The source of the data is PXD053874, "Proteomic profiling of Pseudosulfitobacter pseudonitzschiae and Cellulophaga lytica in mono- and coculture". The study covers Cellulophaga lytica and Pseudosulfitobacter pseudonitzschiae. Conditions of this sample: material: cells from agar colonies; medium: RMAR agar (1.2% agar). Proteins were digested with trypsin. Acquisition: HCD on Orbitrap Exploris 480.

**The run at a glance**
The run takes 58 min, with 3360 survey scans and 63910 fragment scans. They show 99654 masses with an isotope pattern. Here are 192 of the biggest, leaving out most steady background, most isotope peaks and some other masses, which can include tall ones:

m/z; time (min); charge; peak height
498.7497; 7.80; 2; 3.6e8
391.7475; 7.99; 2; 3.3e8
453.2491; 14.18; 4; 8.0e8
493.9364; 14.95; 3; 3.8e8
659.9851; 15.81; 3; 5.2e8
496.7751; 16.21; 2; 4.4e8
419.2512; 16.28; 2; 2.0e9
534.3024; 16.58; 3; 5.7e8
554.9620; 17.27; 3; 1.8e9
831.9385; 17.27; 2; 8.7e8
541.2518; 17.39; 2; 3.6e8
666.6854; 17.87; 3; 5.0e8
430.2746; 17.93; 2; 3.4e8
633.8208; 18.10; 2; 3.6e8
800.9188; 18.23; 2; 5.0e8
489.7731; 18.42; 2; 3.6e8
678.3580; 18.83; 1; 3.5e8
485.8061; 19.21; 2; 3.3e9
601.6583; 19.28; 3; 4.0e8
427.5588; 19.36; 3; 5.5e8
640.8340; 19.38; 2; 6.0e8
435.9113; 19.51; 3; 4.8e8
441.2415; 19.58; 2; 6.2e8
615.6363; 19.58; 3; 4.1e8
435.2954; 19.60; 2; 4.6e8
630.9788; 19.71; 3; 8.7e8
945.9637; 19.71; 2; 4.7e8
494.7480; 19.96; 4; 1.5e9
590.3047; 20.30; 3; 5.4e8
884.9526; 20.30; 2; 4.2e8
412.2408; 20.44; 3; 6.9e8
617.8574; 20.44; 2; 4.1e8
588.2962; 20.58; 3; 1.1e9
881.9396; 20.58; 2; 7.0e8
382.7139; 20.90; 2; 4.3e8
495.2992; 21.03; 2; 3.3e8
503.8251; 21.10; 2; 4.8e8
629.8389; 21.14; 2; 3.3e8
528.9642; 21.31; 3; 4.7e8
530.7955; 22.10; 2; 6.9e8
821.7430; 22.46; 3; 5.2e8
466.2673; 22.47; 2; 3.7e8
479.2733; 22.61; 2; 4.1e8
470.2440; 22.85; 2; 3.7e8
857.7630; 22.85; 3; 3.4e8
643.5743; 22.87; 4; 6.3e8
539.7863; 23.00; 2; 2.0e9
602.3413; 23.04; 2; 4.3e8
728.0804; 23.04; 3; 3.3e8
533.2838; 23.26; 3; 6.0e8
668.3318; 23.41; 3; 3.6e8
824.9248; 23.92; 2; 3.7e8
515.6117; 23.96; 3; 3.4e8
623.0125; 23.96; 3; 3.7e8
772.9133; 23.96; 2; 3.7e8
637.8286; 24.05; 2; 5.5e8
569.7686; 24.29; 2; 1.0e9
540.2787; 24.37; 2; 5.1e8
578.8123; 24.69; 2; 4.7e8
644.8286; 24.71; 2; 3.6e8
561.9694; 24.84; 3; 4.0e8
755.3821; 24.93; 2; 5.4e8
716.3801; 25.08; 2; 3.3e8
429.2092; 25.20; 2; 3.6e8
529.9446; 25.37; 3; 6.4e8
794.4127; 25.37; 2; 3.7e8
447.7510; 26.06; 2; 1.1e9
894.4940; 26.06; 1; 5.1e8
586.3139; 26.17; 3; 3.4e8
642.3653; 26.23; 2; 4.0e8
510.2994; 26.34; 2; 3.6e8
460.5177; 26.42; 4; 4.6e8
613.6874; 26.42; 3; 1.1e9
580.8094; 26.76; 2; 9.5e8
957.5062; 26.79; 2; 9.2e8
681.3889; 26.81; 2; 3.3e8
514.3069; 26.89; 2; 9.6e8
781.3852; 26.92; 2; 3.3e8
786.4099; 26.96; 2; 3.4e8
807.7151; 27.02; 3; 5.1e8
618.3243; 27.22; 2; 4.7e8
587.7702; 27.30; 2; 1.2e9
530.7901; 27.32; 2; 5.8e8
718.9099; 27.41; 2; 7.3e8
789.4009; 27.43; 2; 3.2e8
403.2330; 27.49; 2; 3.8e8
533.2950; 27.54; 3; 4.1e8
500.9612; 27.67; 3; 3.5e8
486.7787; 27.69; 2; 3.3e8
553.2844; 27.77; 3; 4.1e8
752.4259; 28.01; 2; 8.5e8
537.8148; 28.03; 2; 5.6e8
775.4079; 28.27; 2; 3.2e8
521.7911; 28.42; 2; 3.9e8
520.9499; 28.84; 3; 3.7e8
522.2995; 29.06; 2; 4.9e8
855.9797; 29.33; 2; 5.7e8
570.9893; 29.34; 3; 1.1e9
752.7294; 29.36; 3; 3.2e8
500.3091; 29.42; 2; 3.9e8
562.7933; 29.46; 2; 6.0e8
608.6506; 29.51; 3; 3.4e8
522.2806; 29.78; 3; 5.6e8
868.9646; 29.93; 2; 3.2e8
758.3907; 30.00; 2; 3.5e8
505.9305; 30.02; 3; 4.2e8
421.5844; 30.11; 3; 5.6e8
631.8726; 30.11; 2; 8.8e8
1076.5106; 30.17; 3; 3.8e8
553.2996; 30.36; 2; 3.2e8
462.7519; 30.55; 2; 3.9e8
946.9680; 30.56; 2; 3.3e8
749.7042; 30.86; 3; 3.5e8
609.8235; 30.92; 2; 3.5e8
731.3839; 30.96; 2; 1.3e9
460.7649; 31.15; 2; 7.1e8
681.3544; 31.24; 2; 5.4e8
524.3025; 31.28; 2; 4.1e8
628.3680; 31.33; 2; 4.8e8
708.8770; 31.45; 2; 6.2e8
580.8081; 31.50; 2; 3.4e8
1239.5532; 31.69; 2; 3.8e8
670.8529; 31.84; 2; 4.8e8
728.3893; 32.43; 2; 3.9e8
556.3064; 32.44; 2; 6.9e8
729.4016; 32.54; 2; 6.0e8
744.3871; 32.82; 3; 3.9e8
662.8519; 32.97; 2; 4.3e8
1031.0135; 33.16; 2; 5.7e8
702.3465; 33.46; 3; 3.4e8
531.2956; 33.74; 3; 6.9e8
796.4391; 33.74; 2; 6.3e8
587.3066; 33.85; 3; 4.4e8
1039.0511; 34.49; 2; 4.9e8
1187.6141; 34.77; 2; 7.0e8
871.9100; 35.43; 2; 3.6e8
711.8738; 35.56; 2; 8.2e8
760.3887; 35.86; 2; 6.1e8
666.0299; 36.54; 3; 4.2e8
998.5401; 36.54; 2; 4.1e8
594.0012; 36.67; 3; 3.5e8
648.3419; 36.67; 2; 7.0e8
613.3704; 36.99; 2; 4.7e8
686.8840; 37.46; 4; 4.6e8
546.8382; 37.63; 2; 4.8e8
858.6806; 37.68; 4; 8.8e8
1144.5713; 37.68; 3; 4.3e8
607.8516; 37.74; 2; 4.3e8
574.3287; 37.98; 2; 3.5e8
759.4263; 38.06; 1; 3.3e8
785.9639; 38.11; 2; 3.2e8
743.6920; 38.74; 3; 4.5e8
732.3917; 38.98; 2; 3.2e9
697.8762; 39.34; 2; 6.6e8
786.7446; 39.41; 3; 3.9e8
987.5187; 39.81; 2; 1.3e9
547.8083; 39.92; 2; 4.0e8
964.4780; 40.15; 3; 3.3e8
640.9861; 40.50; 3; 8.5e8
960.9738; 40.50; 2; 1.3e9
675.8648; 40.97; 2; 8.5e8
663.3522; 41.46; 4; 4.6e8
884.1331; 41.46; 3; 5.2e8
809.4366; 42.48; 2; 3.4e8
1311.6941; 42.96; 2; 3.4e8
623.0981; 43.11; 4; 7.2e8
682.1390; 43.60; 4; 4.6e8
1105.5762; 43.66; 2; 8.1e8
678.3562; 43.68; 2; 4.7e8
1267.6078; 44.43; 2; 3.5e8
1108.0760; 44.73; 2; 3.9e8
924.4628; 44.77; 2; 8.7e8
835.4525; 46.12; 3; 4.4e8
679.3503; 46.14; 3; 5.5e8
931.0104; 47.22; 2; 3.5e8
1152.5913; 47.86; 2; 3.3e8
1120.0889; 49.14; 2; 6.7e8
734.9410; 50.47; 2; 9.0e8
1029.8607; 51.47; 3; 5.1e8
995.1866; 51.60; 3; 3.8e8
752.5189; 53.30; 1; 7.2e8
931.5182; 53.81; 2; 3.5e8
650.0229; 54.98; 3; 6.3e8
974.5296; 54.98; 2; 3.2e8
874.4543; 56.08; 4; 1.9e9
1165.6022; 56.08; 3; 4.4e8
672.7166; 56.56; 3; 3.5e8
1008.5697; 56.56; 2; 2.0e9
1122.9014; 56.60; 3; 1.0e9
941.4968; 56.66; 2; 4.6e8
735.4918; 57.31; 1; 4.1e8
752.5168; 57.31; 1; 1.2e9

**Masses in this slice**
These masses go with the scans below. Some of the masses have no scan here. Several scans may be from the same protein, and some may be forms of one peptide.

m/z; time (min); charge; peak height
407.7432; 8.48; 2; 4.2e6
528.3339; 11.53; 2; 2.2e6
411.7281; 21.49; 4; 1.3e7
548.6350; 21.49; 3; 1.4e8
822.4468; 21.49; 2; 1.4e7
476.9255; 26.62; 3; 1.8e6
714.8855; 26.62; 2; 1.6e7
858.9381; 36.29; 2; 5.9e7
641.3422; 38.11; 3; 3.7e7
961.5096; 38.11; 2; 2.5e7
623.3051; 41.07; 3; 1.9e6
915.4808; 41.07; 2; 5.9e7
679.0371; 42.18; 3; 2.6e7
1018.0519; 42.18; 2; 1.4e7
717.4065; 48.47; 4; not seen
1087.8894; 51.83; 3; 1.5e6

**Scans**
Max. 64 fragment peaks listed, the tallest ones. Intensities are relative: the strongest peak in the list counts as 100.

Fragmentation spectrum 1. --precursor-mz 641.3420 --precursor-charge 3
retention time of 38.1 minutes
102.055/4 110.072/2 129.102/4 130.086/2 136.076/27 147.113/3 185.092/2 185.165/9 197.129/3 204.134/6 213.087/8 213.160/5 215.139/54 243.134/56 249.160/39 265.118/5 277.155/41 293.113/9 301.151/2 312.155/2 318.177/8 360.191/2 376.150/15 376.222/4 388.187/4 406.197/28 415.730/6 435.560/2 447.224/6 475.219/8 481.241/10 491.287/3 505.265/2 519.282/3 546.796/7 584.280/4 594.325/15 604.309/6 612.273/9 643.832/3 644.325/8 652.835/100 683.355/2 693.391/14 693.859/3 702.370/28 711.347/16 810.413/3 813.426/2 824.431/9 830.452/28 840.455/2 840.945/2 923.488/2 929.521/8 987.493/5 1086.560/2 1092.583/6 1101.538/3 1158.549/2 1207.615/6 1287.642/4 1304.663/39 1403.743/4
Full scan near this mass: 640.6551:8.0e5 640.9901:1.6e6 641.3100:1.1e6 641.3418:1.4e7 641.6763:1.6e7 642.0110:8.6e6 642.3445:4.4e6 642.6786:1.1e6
Explained peaks: 147.113 y1, 204.134 y2, 318.177 y3, 481.241 y4, 594.325 y5, 693.391 y6, 830.452 y7, 415.730 y7²⁺, 929.521 y8, 546.796 y9²⁺, 1207.615 y10, 604.309 y10²⁺, 1304.663 y11, 652.835 y11²⁺, 1403.743 y12, 702.370 y12²⁺, 243.134 b2, 406.197 b3, 519.282 b4, 129.102 y1-H2O, 130.086 y1-NH3, 301.151 y3-NH3, 813.426 y7-NH3, 1287.642 y11-NH3, 643.832 y11-H2O²⁺, 644.325 y11-NH3²⁺, 693.859 y12-NH3²⁺, 388.187 b3-H2O, 215.139 a2, 491.287 a4, 185.092 int PD-CO, 185.165 int IV-CO, 197.129 int VP, 213.087 int PD, 213.160 int IV, 249.160 int YI-CO, 265.118 int EY-CO, 277.155 int YI, 293.113 int EY, 312.155 int VPD, 376.150 int PDY, 376.222 int YIV, 475.219 int VPDY, 505.265 int EYIV, 711.347 int PDYVHV, 102.055 Imm-E, 110.072 Imm-H, 136.076 Imm-Y
Rank 1: LEYIVPDYVHVLYNGK, probability 99%

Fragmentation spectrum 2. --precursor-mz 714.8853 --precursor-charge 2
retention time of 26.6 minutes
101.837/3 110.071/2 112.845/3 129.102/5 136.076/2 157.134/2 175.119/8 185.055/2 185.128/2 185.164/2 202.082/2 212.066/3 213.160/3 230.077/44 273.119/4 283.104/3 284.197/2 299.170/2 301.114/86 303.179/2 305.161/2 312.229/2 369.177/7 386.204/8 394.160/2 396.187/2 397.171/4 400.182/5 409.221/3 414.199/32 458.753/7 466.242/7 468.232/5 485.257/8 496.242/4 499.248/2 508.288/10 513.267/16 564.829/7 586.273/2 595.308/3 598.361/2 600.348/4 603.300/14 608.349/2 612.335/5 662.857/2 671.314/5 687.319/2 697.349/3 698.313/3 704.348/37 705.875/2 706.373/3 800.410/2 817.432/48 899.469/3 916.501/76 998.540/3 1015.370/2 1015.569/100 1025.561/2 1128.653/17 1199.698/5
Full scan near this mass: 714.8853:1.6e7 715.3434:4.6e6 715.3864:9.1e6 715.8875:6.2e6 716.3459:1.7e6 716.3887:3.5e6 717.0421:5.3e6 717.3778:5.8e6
Explained peaks: 175.119 y1, 303.179 y2, 466.242 y3, 603.300 y4, 704.348 y5, 817.432 y6, 409.221 y6²⁺, 916.501 y7, 458.753 y7²⁺, 1015.569 y8, 508.288 y8²⁺, 1128.653 y9, 564.829 y9²⁺, 1199.698 y10, 600.348 y10²⁺, 230.077 b2, 301.114 b3, 414.199 b4, 513.267 b5, 612.335 b6, 586.273 y4-NH3, 687.319 y5-NH3, 800.410 y6-NH3, 899.469 y7-NH3, 998.540 y8-NH3, 212.066 b2-H2O, 283.104 b3-H2O, 396.187 b4-H2O, 397.171 b4-NH3, 496.242 b5-NH3, 595.308 b6-NH3, 202.082 a2, 273.119 a3, 386.204 a4, 705.875 parent-H2O²⁺, 706.373 parent-NH3²⁺, 157.134 int AI-CO, 185.128 int AI, 185.164 int IV-CO, 213.160 int IV, 284.197 int AIV, 299.170 int NAI, 312.229 int IVV, 110.071 Imm-H, 136.076 Imm-Y
Rank 1: DNAIVVITHYQR, probability 99%

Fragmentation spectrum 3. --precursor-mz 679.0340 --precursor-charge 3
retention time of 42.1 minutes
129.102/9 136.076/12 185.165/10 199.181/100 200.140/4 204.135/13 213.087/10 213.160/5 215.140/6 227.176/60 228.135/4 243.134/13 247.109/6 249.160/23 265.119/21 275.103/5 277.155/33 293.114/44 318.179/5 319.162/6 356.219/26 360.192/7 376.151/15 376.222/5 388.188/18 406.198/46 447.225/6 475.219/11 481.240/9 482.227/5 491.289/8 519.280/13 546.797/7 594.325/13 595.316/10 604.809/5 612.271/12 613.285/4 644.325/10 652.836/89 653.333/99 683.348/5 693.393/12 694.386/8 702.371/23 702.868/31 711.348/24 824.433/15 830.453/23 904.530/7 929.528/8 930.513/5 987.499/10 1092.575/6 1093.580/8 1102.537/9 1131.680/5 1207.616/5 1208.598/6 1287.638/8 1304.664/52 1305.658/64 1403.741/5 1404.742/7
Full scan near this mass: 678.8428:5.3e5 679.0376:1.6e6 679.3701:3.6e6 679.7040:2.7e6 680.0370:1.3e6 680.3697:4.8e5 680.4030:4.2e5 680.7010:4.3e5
Compared with scan 1, this peptide measures about 113.08 Da heavier. Shared peaks include scan 1's y7, y8, y9²⁺, y10, y11, y11²⁺, y12 and y12²⁺. Shifted by that mass: scan 1's b2 to 356.219 (b3 here), b3 to 519.280 (b4 here).
Explained peaks: 204.135 y2, 318.179 y3, 481.240 y4, 594.325 y5, 693.393 y6, 830.453 y7, 929.528 y8, 1092.575 y9, 546.797 y9²⁺, 1207.616 y10, 1304.664 y11, 652.836 y11²⁺, 1403.741 y12, 702.371 y12²⁺, 227.176 b2, 356.219 b3, 519.280 b4, 129.102 y1-H2O, 1287.638 y11-NH3, 644.325 y11-NH3²⁺, 199.181 a2, 491.289 a4, 185.165 int IV-CO, 213.087 int PD, 213.160 int IV, 215.140 int LE-CO, 243.134 int LE, 249.160 int YI-CO, 265.119 int EY-CO, 275.103 int EY-H2O, 277.155 int YI, 293.114 int EY, 376.151 int PDY, 376.222 int YIV, 388.188 int LEY-H2O, 406.198 int LEY, 475.219 int VPDY, 711.348 int PDYVHV, 136.076 Imm-Y, 653.333 y11²⁺ 13C, 702.868 y12²⁺ 13C, 1305.658 y11 13C, 1404.742 y12 13C
Rank 1: LLEYIVPDYVHVLYNGK, probability 99%

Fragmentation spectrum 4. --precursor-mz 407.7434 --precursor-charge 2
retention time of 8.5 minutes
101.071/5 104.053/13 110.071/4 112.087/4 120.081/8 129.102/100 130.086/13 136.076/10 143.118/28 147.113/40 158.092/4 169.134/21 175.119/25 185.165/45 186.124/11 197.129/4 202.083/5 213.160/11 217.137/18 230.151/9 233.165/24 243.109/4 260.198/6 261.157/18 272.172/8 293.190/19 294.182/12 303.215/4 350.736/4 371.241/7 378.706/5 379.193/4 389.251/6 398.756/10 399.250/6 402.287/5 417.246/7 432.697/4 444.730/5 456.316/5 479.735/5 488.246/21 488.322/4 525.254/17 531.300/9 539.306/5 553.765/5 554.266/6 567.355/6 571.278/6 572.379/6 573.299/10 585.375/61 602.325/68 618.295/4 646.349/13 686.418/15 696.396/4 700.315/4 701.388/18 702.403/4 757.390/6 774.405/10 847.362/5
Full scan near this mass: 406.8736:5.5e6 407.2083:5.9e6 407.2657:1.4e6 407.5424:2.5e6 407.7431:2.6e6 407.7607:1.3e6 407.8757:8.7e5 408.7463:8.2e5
Explained peaks: 147.113 y1, 261.157 y2, 417.246 y4, 602.325 y6, 701.388 y7, 213.160 b2, 129.102 y1-H2O, 130.086 y1-NH3, 185.165 a2, 243.109 int ANG
Rank 1: IVANGVNK, probability 75%; or another sequence or form, probability 25%

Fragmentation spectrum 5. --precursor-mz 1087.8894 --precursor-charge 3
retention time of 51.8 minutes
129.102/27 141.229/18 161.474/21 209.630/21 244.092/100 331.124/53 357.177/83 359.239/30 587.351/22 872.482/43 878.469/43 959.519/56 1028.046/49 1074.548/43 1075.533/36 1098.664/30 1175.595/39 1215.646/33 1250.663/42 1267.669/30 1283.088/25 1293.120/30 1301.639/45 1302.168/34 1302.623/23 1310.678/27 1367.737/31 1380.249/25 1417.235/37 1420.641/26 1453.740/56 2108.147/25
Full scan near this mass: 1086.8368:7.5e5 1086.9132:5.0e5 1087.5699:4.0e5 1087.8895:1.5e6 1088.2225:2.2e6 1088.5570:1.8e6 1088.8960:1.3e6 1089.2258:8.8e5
Explained peaks: 359.239 y3, 587.351 y5, 872.482 y8, 959.519 y9, 1074.548 y10, 1175.595 y11, 1028.046 y19²⁺, 244.092 b2, 357.177 b3
Rank 1: NEIFQMAMLEPKLAILDETDSGLDIDALR, probability 90%

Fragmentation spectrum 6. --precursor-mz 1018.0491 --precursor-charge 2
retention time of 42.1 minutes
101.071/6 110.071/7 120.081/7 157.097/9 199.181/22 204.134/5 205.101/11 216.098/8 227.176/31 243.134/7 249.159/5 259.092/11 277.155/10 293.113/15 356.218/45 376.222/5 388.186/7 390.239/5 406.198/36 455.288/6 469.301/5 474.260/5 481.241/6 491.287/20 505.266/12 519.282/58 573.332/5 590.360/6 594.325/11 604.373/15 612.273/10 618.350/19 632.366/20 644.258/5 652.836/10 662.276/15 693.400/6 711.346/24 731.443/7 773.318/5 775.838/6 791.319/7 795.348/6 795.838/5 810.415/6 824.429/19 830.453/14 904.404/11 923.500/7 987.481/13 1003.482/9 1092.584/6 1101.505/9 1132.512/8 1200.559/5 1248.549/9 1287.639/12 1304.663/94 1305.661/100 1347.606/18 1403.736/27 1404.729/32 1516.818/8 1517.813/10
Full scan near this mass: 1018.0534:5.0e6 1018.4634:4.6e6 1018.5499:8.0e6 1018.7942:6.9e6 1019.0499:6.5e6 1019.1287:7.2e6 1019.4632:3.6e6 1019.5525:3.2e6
Same neutral mass as scan 3, in a different charge state and at about the same time. The peaks in common include that scan's y4, y5, y6, y7, y9, y11, y11²⁺ and y12.
Explained peaks: 204.134 y2, 481.241 y4, 594.325 y5, 693.400 y6, 830.453 y7, 1092.584 y9, 1304.663 y11, 652.836 y11²⁺, 1403.736 y12, 1516.818 y13, 227.176 b2, 356.218 b3, 519.282 b4, 632.366 b5, 1287.639 y11-NH3, 199.181 a2, 491.287 a4, 604.373 a5, 243.134 int LE, 249.159 int YI-CO, 277.155 int YI, 293.113 int EY, 376.222 int YIV, 388.186 int LEY-H2O, 406.198 int LEY, 505.266 int EYIV, 711.346 int PDYVHV, 110.071 Imm-H, 1305.661 y11 13C, 1404.729 y12 13C, 1517.813 y13 13C
Rank 1: LLEYIVPDYVHVLYNGK, probability 99%

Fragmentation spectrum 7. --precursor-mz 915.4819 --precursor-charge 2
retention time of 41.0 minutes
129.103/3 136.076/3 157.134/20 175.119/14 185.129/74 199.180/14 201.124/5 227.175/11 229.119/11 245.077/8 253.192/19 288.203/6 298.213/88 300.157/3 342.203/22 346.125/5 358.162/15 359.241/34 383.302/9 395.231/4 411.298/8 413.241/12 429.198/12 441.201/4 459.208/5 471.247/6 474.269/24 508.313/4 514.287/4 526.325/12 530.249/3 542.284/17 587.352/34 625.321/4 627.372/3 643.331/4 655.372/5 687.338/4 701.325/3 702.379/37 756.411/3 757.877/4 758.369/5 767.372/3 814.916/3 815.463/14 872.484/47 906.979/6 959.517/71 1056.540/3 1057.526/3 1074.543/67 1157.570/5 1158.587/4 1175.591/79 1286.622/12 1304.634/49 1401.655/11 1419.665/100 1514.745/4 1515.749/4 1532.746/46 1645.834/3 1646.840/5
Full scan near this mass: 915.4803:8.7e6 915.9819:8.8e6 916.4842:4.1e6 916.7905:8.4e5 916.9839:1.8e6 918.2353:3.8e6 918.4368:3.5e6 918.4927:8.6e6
Against scan 5, the neutral mass is about 1431.70 Da lighter. Recurring here: scan 5's y3, y5, y8, y9, y10 and y11.
Explained peaks: 175.119 y1, 288.203 y2, 359.241 y3, 474.269 y4, 587.352 y5, 702.379 y6, 815.463 y7, 872.484 y8, 959.517 y9, 1074.543 y10, 1175.591 y11, 1304.634 y12, 1419.665 y13, 1532.746 y14, 1645.834 y15, 185.129 b2, 298.213 b3, 411.298 b4, 526.325 b5, 655.372 b6, 756.411 b7, 1056.540 y10-H2O, 1057.526 y10-NH3, 1286.622 y12-H2O, 1401.655 y13-H2O, 701.325 y13-H2O²⁺, 1514.745 y14-H2O, 757.877 y14-H2O²⁺, 758.369 y14-NH3²⁺, 508.313 b5-H2O, 157.134 a2, 383.302 a4, 627.372 a6, 199.180 int IL-CO, 201.124 int LD-CO, 227.175 int IL, 229.119 int LD, 245.077 int DE, 300.157 int IDA, 342.203 int ILD, 346.125 int DET, 358.162 int LDE, 413.241 int AILD, 459.208 int LDET, 471.247 int ILDE, 1515.749 y14-H2O 13C, 1646.840 y15 13C
Rank 1: LAILDETDSGLDIDALR, probability 99%

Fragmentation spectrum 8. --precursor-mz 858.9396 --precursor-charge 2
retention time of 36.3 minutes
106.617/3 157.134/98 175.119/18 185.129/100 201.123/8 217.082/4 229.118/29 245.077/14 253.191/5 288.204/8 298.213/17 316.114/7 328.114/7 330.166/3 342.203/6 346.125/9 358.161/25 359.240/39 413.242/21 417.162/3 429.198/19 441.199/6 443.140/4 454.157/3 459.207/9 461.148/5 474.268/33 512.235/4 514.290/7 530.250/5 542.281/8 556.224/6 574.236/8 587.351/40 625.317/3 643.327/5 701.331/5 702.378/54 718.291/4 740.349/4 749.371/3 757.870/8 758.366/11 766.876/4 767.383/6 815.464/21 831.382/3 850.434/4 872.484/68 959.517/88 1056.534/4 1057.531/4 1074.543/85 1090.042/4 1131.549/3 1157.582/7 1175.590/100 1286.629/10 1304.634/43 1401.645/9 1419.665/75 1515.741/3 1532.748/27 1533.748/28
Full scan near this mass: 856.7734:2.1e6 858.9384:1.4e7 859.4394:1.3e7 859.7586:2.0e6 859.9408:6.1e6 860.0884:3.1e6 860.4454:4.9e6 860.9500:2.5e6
Relative to scan 7, the neutral mass is about 113.08 Da lighter. Recurring here: that scan's y7, y8, y9, y10, y11, y12, y13 and y14. Moved by the same mass: that scan's b3 to 185.129 (b2 here), b4 to 298.213 (b3 here), b5 to 413.242 (b4 here), b6 to 542.281 (b5 here), b7 to 643.327 (b6 here).
Explained peaks: 175.119 y1, 288.204 y2, 359.240 y3, 474.268 y4, 587.351 y5, 702.378 y6, 815.464 y7, 872.484 y8, 959.517 y9, 1074.543 y10, 1175.590 y11, 1304.634 y12, 1419.665 y13, 1532.748 y14, 766.876 y14²⁺, 185.129 b2, 298.213 b3, 413.242 b4, 542.281 b5, 643.327 b6, 1056.534 y10-H2O, 1157.582 y11-H2O, 1286.629 y12-H2O, 1401.645 y13-H2O, 701.331 y13-H2O²⁺, 757.870 y14-H2O²⁺, 625.317 b6-H2O, 740.349 b7-H2O, 157.134 a2, 514.290 a5, 201.123 int LD-CO, 217.082 int TD, 229.118 int LD, 245.077 int DE, 328.114 int DET-H2O, 342.203 int ILD, 346.125 int DET, 358.161 int LDE, 459.207 int LDET, 461.148 int DETD, 758.366 y14-H2O²⁺ 13C, 767.383 y14²⁺ 13C, 1057.531 y10-H2O 13C, 1533.748 y14 13C
Rank 1: AILDETDSGLDIDALR, probability 99%

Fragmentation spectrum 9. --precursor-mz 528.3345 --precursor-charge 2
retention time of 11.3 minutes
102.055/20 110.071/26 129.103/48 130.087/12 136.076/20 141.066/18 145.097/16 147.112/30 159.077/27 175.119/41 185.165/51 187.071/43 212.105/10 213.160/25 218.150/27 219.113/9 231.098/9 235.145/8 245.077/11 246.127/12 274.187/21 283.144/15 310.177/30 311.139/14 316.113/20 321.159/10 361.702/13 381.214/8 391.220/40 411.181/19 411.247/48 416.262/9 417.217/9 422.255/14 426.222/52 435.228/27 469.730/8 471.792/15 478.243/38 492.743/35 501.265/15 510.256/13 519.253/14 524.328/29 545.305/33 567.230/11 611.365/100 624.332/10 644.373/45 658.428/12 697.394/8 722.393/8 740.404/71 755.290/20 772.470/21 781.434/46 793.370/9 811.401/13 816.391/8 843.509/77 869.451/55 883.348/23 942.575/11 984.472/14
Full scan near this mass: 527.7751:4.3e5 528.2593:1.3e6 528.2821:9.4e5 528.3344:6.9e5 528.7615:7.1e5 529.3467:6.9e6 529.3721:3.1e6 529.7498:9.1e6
Explained peaks: 147.112 y1, 658.428 y6, 772.470 y7, 843.509 y8, 422.255 y8²⁺, 942.575 y9, 471.792 y9²⁺, 213.160 b2, 129.103 y1-H2O, 130.087 y1-NH3, 381.214 b4-NH3, 185.165 a2
Rank 1: IVANGVNKLK, probability 99%
Likely interfering peptide: ADEESLHVR/2 at m/z 528.26, with 175.119 y1, 187.071 b2, 274.187 y2, 316.113 b3, 411.247 y3, 524.328 y4, 611.365 y5, 740.404 y6, 869.451 y7, 984.472 y8

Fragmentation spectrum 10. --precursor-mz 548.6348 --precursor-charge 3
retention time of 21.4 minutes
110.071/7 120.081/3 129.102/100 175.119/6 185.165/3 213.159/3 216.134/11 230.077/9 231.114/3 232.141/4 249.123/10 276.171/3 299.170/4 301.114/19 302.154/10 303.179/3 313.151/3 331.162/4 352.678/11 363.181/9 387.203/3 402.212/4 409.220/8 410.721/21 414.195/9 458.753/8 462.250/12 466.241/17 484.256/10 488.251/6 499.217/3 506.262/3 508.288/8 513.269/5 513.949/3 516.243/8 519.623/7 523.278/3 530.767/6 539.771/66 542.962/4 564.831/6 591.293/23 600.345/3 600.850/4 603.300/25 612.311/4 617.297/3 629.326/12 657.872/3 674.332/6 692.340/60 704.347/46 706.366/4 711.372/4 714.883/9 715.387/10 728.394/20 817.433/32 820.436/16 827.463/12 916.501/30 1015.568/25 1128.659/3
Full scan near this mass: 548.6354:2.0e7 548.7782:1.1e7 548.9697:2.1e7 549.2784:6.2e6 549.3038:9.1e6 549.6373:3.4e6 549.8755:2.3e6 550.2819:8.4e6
Against scan 2, this peptide measures about 215.13 Da heavier. The peaks in common include that scan's y6²⁺, y7, y7²⁺, y8, y8²⁺, y9, y9²⁺ and y10²⁺. Shifted by that mass: that scan's b3 to 516.243 (b5 here), b4 to 629.326 (b6 here), b5 to 728.394 (b7 here), b6 to 827.463 (b8 here).
Explained peaks: 175.119 y1, 303.179 y2, 466.241 y3, 603.300 y4, 302.154 y4²⁺, 704.347 y5, 352.678 y5²⁺, 817.433 y6, 409.220 y6²⁺, 916.501 y7, 458.753 y7²⁺, 1015.568 y8, 508.288 y8²⁺, 1128.659 y9, 564.831 y9²⁺, 600.345 y10²⁺, 714.883 y12²⁺, 519.623 y13³⁺, 216.134 b2, 331.162 b3, 516.243 b5, 629.326 b6, 728.394 b7, 827.463 b8, 706.366 y12-NH3²⁺, 313.151 b3-H2O, 499.217 b5-NH3, 711.372 b7-NH3, 542.962 parent-NH3³⁺, 185.165 int IV-CO, 213.159 int IV, 230.077 int DN, 299.170 int NAI, 301.114 int DNA, 414.195 int DNAI, 110.071 Imm-H, 600.850 y10²⁺ 13C, 715.387 y12²⁺ 13C
Rank 1: SKDNAIVVITHYQR, probability 99%

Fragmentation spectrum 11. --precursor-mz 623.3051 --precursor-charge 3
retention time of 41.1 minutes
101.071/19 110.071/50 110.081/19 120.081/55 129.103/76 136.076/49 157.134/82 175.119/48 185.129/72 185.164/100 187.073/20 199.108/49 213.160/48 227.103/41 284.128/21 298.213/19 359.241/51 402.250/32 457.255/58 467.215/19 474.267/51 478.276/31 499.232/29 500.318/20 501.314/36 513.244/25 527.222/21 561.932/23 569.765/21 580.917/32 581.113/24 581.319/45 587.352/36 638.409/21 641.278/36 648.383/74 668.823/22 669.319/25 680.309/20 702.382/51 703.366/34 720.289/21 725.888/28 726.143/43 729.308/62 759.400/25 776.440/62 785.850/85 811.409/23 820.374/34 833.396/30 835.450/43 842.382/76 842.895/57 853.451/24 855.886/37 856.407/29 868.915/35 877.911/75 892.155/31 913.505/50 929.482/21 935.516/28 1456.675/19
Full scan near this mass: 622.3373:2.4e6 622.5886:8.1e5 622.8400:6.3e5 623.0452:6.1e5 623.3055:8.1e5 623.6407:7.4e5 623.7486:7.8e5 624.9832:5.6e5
Against scan 7, the neutral mass is about 37.94 Da heavier. The peaks in common include scan 7's b2, b3, y1, y3, y4, y5 and y6.
Explained peaks: 175.119 y1, 359.241 y3, 474.267 y4, 587.352 y5, 702.382 y6, 729.308 y13²⁺, 785.850 y14²⁺, 561.932 y15³⁺, 877.911 y16²⁺, 185.129 b2, 298.213 b3, 157.134 a2
Rank 1: LAILDETDSGLDIDALR + a calcium ion in place of two protons (+37.947 Da) (site open), probability 90%

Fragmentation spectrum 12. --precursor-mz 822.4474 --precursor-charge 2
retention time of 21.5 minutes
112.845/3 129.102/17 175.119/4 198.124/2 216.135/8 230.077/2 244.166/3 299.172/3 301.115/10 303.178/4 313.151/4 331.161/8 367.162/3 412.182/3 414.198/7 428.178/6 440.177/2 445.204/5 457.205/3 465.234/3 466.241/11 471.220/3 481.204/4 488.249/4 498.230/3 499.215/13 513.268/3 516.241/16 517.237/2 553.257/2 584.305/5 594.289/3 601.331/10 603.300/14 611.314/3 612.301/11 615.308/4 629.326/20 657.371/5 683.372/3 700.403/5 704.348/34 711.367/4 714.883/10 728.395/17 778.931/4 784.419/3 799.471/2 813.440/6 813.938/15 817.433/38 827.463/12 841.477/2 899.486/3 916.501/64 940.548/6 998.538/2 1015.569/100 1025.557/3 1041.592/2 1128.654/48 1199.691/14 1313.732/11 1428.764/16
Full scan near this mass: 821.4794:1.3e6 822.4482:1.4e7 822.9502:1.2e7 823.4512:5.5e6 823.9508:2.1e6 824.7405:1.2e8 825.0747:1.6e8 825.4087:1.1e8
The same neutral mass as scan 10, at another charge and at about the same time. Shared peaks include scan 10's y3, y4, y5, y6, y7, y8, y9 and y12²⁺.
Explained peaks: 175.119 y1, 303.178 y2, 466.241 y3, 603.300 y4, 704.348 y5, 817.433 y6, 916.501 y7, 1015.569 y8, 1128.654 y9, 1199.691 y10, 1313.732 y11, 657.371 y11²⁺, 1428.764 y12, 714.883 y12²⁺, 778.931 y13²⁺, 216.135 b2, 331.161 b3, 445.204 b4, 516.241 b5, 629.326 b6, 728.395 b7, 827.463 b8, 940.548 b9, 1041.592 b10, 998.538 y8-NH3, 198.124 b2-H2O, 313.151 b3-H2O, 428.178 b4-NH3, 498.230 b5-H2O, 499.215 b5-NH3, 611.314 b6-H2O, 612.301 b6-NH3, 711.367 b7-NH3, 488.249 a5, 601.331 a6, 700.403 a7, 799.471 a8, 813.440 parent-H2O²⁺, 813.938 parent-NH3²⁺, 230.077 int DN, 299.172 int NAI, 301.115 int DNA, 414.198 int DNAI
Rank 1: SKDNAIVVITHYQR, probability 99%

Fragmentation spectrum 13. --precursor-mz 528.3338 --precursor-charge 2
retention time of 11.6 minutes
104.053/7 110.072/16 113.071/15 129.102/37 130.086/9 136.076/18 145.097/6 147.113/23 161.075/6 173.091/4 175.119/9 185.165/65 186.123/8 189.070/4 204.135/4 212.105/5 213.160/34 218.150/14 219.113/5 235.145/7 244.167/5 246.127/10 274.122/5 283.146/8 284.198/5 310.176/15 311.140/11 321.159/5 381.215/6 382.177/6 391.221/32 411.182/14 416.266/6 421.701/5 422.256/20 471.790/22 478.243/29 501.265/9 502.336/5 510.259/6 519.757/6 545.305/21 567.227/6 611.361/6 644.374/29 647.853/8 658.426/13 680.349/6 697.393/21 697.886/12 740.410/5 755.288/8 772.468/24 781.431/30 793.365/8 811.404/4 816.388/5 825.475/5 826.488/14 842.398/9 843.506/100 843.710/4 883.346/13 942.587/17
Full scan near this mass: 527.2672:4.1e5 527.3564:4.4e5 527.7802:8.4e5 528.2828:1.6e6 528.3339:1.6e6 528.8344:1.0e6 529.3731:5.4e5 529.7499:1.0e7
Same precursor as scan 9 and at about the same time. Recurring here: that scan's b2, y1, y6, y7, y8, y8²⁺ and y9²⁺.
Explained peaks: 147.113 y1, 502.336 y4, 658.426 y6, 772.468 y7, 843.506 y8, 422.256 y8²⁺, 471.790 y9²⁺, 213.160 b2, 284.198 b3, 129.102 y1-H2O, 130.086 y1-NH3, 381.215 b4-NH3, 185.165 a2
Rank 1: IVANGVNKLK, probability 99%

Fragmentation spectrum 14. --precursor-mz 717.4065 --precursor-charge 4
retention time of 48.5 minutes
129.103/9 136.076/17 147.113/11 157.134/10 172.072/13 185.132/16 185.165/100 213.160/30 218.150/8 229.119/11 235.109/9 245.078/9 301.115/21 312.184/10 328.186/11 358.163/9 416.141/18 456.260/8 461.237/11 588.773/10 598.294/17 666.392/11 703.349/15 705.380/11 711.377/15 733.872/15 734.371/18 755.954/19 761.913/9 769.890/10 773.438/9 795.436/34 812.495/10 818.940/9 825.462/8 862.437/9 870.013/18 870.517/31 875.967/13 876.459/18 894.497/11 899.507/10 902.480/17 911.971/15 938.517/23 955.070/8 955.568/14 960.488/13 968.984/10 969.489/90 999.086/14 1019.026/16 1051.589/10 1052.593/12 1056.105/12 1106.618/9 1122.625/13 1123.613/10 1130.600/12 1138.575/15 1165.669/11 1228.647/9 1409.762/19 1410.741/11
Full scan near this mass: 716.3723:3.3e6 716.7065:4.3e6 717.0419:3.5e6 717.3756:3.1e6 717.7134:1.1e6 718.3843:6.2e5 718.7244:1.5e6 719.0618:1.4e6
Explained peaks: 147.113 y1, 755.954 y14²⁺, 812.495 y15²⁺, 870.013 y16²⁺, 955.070 y18²⁺, 1056.105 y20²⁺, 1106.618 y21²⁺, 1228.647 y23²⁺, 129.103 y1-H2O, 157.134 a2, 870.517 y16²⁺ 13C, 955.568 y18²⁺ 13C
Rank 1: LAILDETDSGLDIDALRIVANGVNKLK, probability 90%

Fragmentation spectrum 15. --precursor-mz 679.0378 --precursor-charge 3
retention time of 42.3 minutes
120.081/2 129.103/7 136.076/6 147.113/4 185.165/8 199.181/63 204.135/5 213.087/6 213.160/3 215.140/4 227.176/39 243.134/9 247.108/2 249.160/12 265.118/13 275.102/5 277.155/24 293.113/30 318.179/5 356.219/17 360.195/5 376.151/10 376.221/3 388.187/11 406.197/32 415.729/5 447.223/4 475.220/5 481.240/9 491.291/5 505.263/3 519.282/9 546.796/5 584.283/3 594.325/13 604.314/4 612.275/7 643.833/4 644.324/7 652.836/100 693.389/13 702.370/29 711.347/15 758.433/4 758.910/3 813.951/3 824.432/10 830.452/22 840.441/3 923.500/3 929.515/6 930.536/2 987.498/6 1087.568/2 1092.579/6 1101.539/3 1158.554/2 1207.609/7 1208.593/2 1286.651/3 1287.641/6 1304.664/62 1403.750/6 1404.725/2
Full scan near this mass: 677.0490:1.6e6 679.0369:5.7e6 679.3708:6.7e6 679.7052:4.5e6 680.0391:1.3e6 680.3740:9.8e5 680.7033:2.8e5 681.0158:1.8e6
The same neutral mass as scan 6, in a different charge state and at about the same time. Recurring here: scan 6's y4, y5, y6, y7, y9, y11, y11²⁺ and y12.
Explained peaks: 147.113 y1, 204.135 y2, 318.179 y3, 481.240 y4, 594.325 y5, 693.389 y6, 830.452 y7, 415.729 y7²⁺, 929.515 y8, 1092.579 y9, 546.796 y9²⁺, 1207.609 y10, 604.314 y10²⁺, 1304.664 y11, 652.836 y11²⁺, 1403.750 y12, 702.370 y12²⁺, 758.910 y13²⁺, 840.441 y14²⁺, 227.176 b2, 356.219 b3, 519.282 b4, 129.103 y1-H2O, 1286.651 y11-H2O, 1287.641 y11-NH3, 643.833 y11-H2O²⁺, 644.324 y11-NH3²⁺, 199.181 a2, 185.165 int IV-CO, 213.087 int PD, 213.160 int IV, 215.140 int LE-CO, 243.134 int LE, 249.160 int YI-CO, 265.118 int EY-CO, 275.102 int EY-H2O, 277.155 int YI, 293.113 int EY, 376.151 int PDY, 376.221 int YIV, 388.187 int LEY-H2O, 406.197 int LEY, 475.220 int VPDY, 505.263 int EYIV, 612.275 int PDYVH, 711.347 int PDYVHV, 136.076 Imm-Y
Rank 1: LLEYIVPDYVHVLYNGK, probability 99%

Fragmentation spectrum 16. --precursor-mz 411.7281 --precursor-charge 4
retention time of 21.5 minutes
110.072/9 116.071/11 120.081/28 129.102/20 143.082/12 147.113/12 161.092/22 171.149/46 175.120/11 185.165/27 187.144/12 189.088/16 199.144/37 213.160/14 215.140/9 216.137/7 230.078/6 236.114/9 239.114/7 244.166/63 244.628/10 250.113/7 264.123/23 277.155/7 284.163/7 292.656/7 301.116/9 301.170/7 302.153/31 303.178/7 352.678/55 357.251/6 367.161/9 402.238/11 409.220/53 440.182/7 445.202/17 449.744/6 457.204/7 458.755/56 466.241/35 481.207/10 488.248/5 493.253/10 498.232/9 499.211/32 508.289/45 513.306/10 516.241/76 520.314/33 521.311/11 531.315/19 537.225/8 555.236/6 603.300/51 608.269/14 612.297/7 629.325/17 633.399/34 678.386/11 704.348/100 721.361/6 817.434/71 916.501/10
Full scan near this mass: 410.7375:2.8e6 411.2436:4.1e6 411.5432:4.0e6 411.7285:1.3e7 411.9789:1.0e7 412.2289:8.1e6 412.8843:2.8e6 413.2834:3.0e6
The same neutral mass as scan 10, at another charge and at about the same time. Shared peaks include scan 10's y4²⁺, y5, y5²⁺, y6, y6²⁺, y7, y7²⁺ and y8²⁺.
Explained peaks: 175.120 y1, 303.178 y2, 466.241 y3, 603.300 y4, 302.153 y4²⁺, 704.348 y5, 352.678 y5²⁺, 817.434 y6, 409.220 y6²⁺, 916.501 y7, 458.755 y7²⁺, 508.289 y8²⁺, 216.137 b2, 445.202 b4, 516.241 b5, 629.325 b6, 498.232 b5-H2O, 499.211 b5-NH3, 250.113 b5-NH3²⁺, 612.297 b6-NH3, 488.248 a5, 171.149 int VV-CO, 185.165 int IV-CO, 187.144 int IT-CO, 199.144 int VV, 213.160 int IV, 215.140 int IT, 230.078 int DN, 239.114 int TH, 301.116 int DNA, 110.072 Imm-H
Rank 1: SKDNAIVVITHYQR, probability 99%

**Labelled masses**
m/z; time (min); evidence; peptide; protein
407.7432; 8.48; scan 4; IVANGVNK (uncertain); FeS assembly ATPase SufC (F0R9K6), if the peptide is right
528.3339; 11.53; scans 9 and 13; IVANGVNKLK; FeS assembly ATPase SufC (F0R9K6)
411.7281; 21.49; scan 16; SKDNAIVVITHYQR; FeS assembly ATPase SufC (F0R9K6)
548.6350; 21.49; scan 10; SKDNAIVVITHYQR; FeS assembly ATPase SufC (F0R9K6)
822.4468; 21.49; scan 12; SKDNAIVVITHYQR; FeS assembly ATPase SufC (F0R9K6)
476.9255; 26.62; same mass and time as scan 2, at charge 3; DNAIVVITHYQR; FeS assembly ATPase SufC (F0R9K6)
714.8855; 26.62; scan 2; DNAIVVITHYQR; FeS assembly ATPase SufC (F0R9K6)
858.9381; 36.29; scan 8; AILDETDSGLDIDALR; FeS assembly ATPase SufC (F0R9K6)
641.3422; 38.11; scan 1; LEYIVPDYVHVLYNGK; FeS assembly ATPase SufC (F0R9K6)
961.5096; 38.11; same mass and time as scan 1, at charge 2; LEYIVPDYVHVLYNGK; FeS assembly ATPase SufC (F0R9K6)
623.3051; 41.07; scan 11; LAILDETDSGLDIDALR with a calcium ion in place of two protons (+37.947 Da); the site is not settled; FeS assembly ATPase SufC (F0R9K6)
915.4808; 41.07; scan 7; LAILDETDSGLDIDALR; FeS assembly ATPase SufC (F0R9K6)
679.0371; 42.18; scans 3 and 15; LLEYIVPDYVHVLYNGK; FeS assembly ATPase SufC (F0R9K6)
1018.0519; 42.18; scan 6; LLEYIVPDYVHVLYNGK; FeS assembly ATPase SufC (F0R9K6)
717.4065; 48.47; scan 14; LAILDETDSGLDIDALRIVANGVNKLK; FeS assembly ATPase SufC (F0R9K6)
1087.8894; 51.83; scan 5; NEIFQMAMLEPKLAILDETDSGLDIDALR; FeS assembly ATPase SufC (F0R9K6)

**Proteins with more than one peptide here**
- Scans 1, 2, 3, 5, 6, 7, 8, 9, 10, 11, 12, 13, 14, 15 and 16: 9 peptides of FeS assembly ATPase SufC (Celly_1514, F0R9K6). These scans cover residues 154-223 of its 250 residues. Scan 4 may belong here too.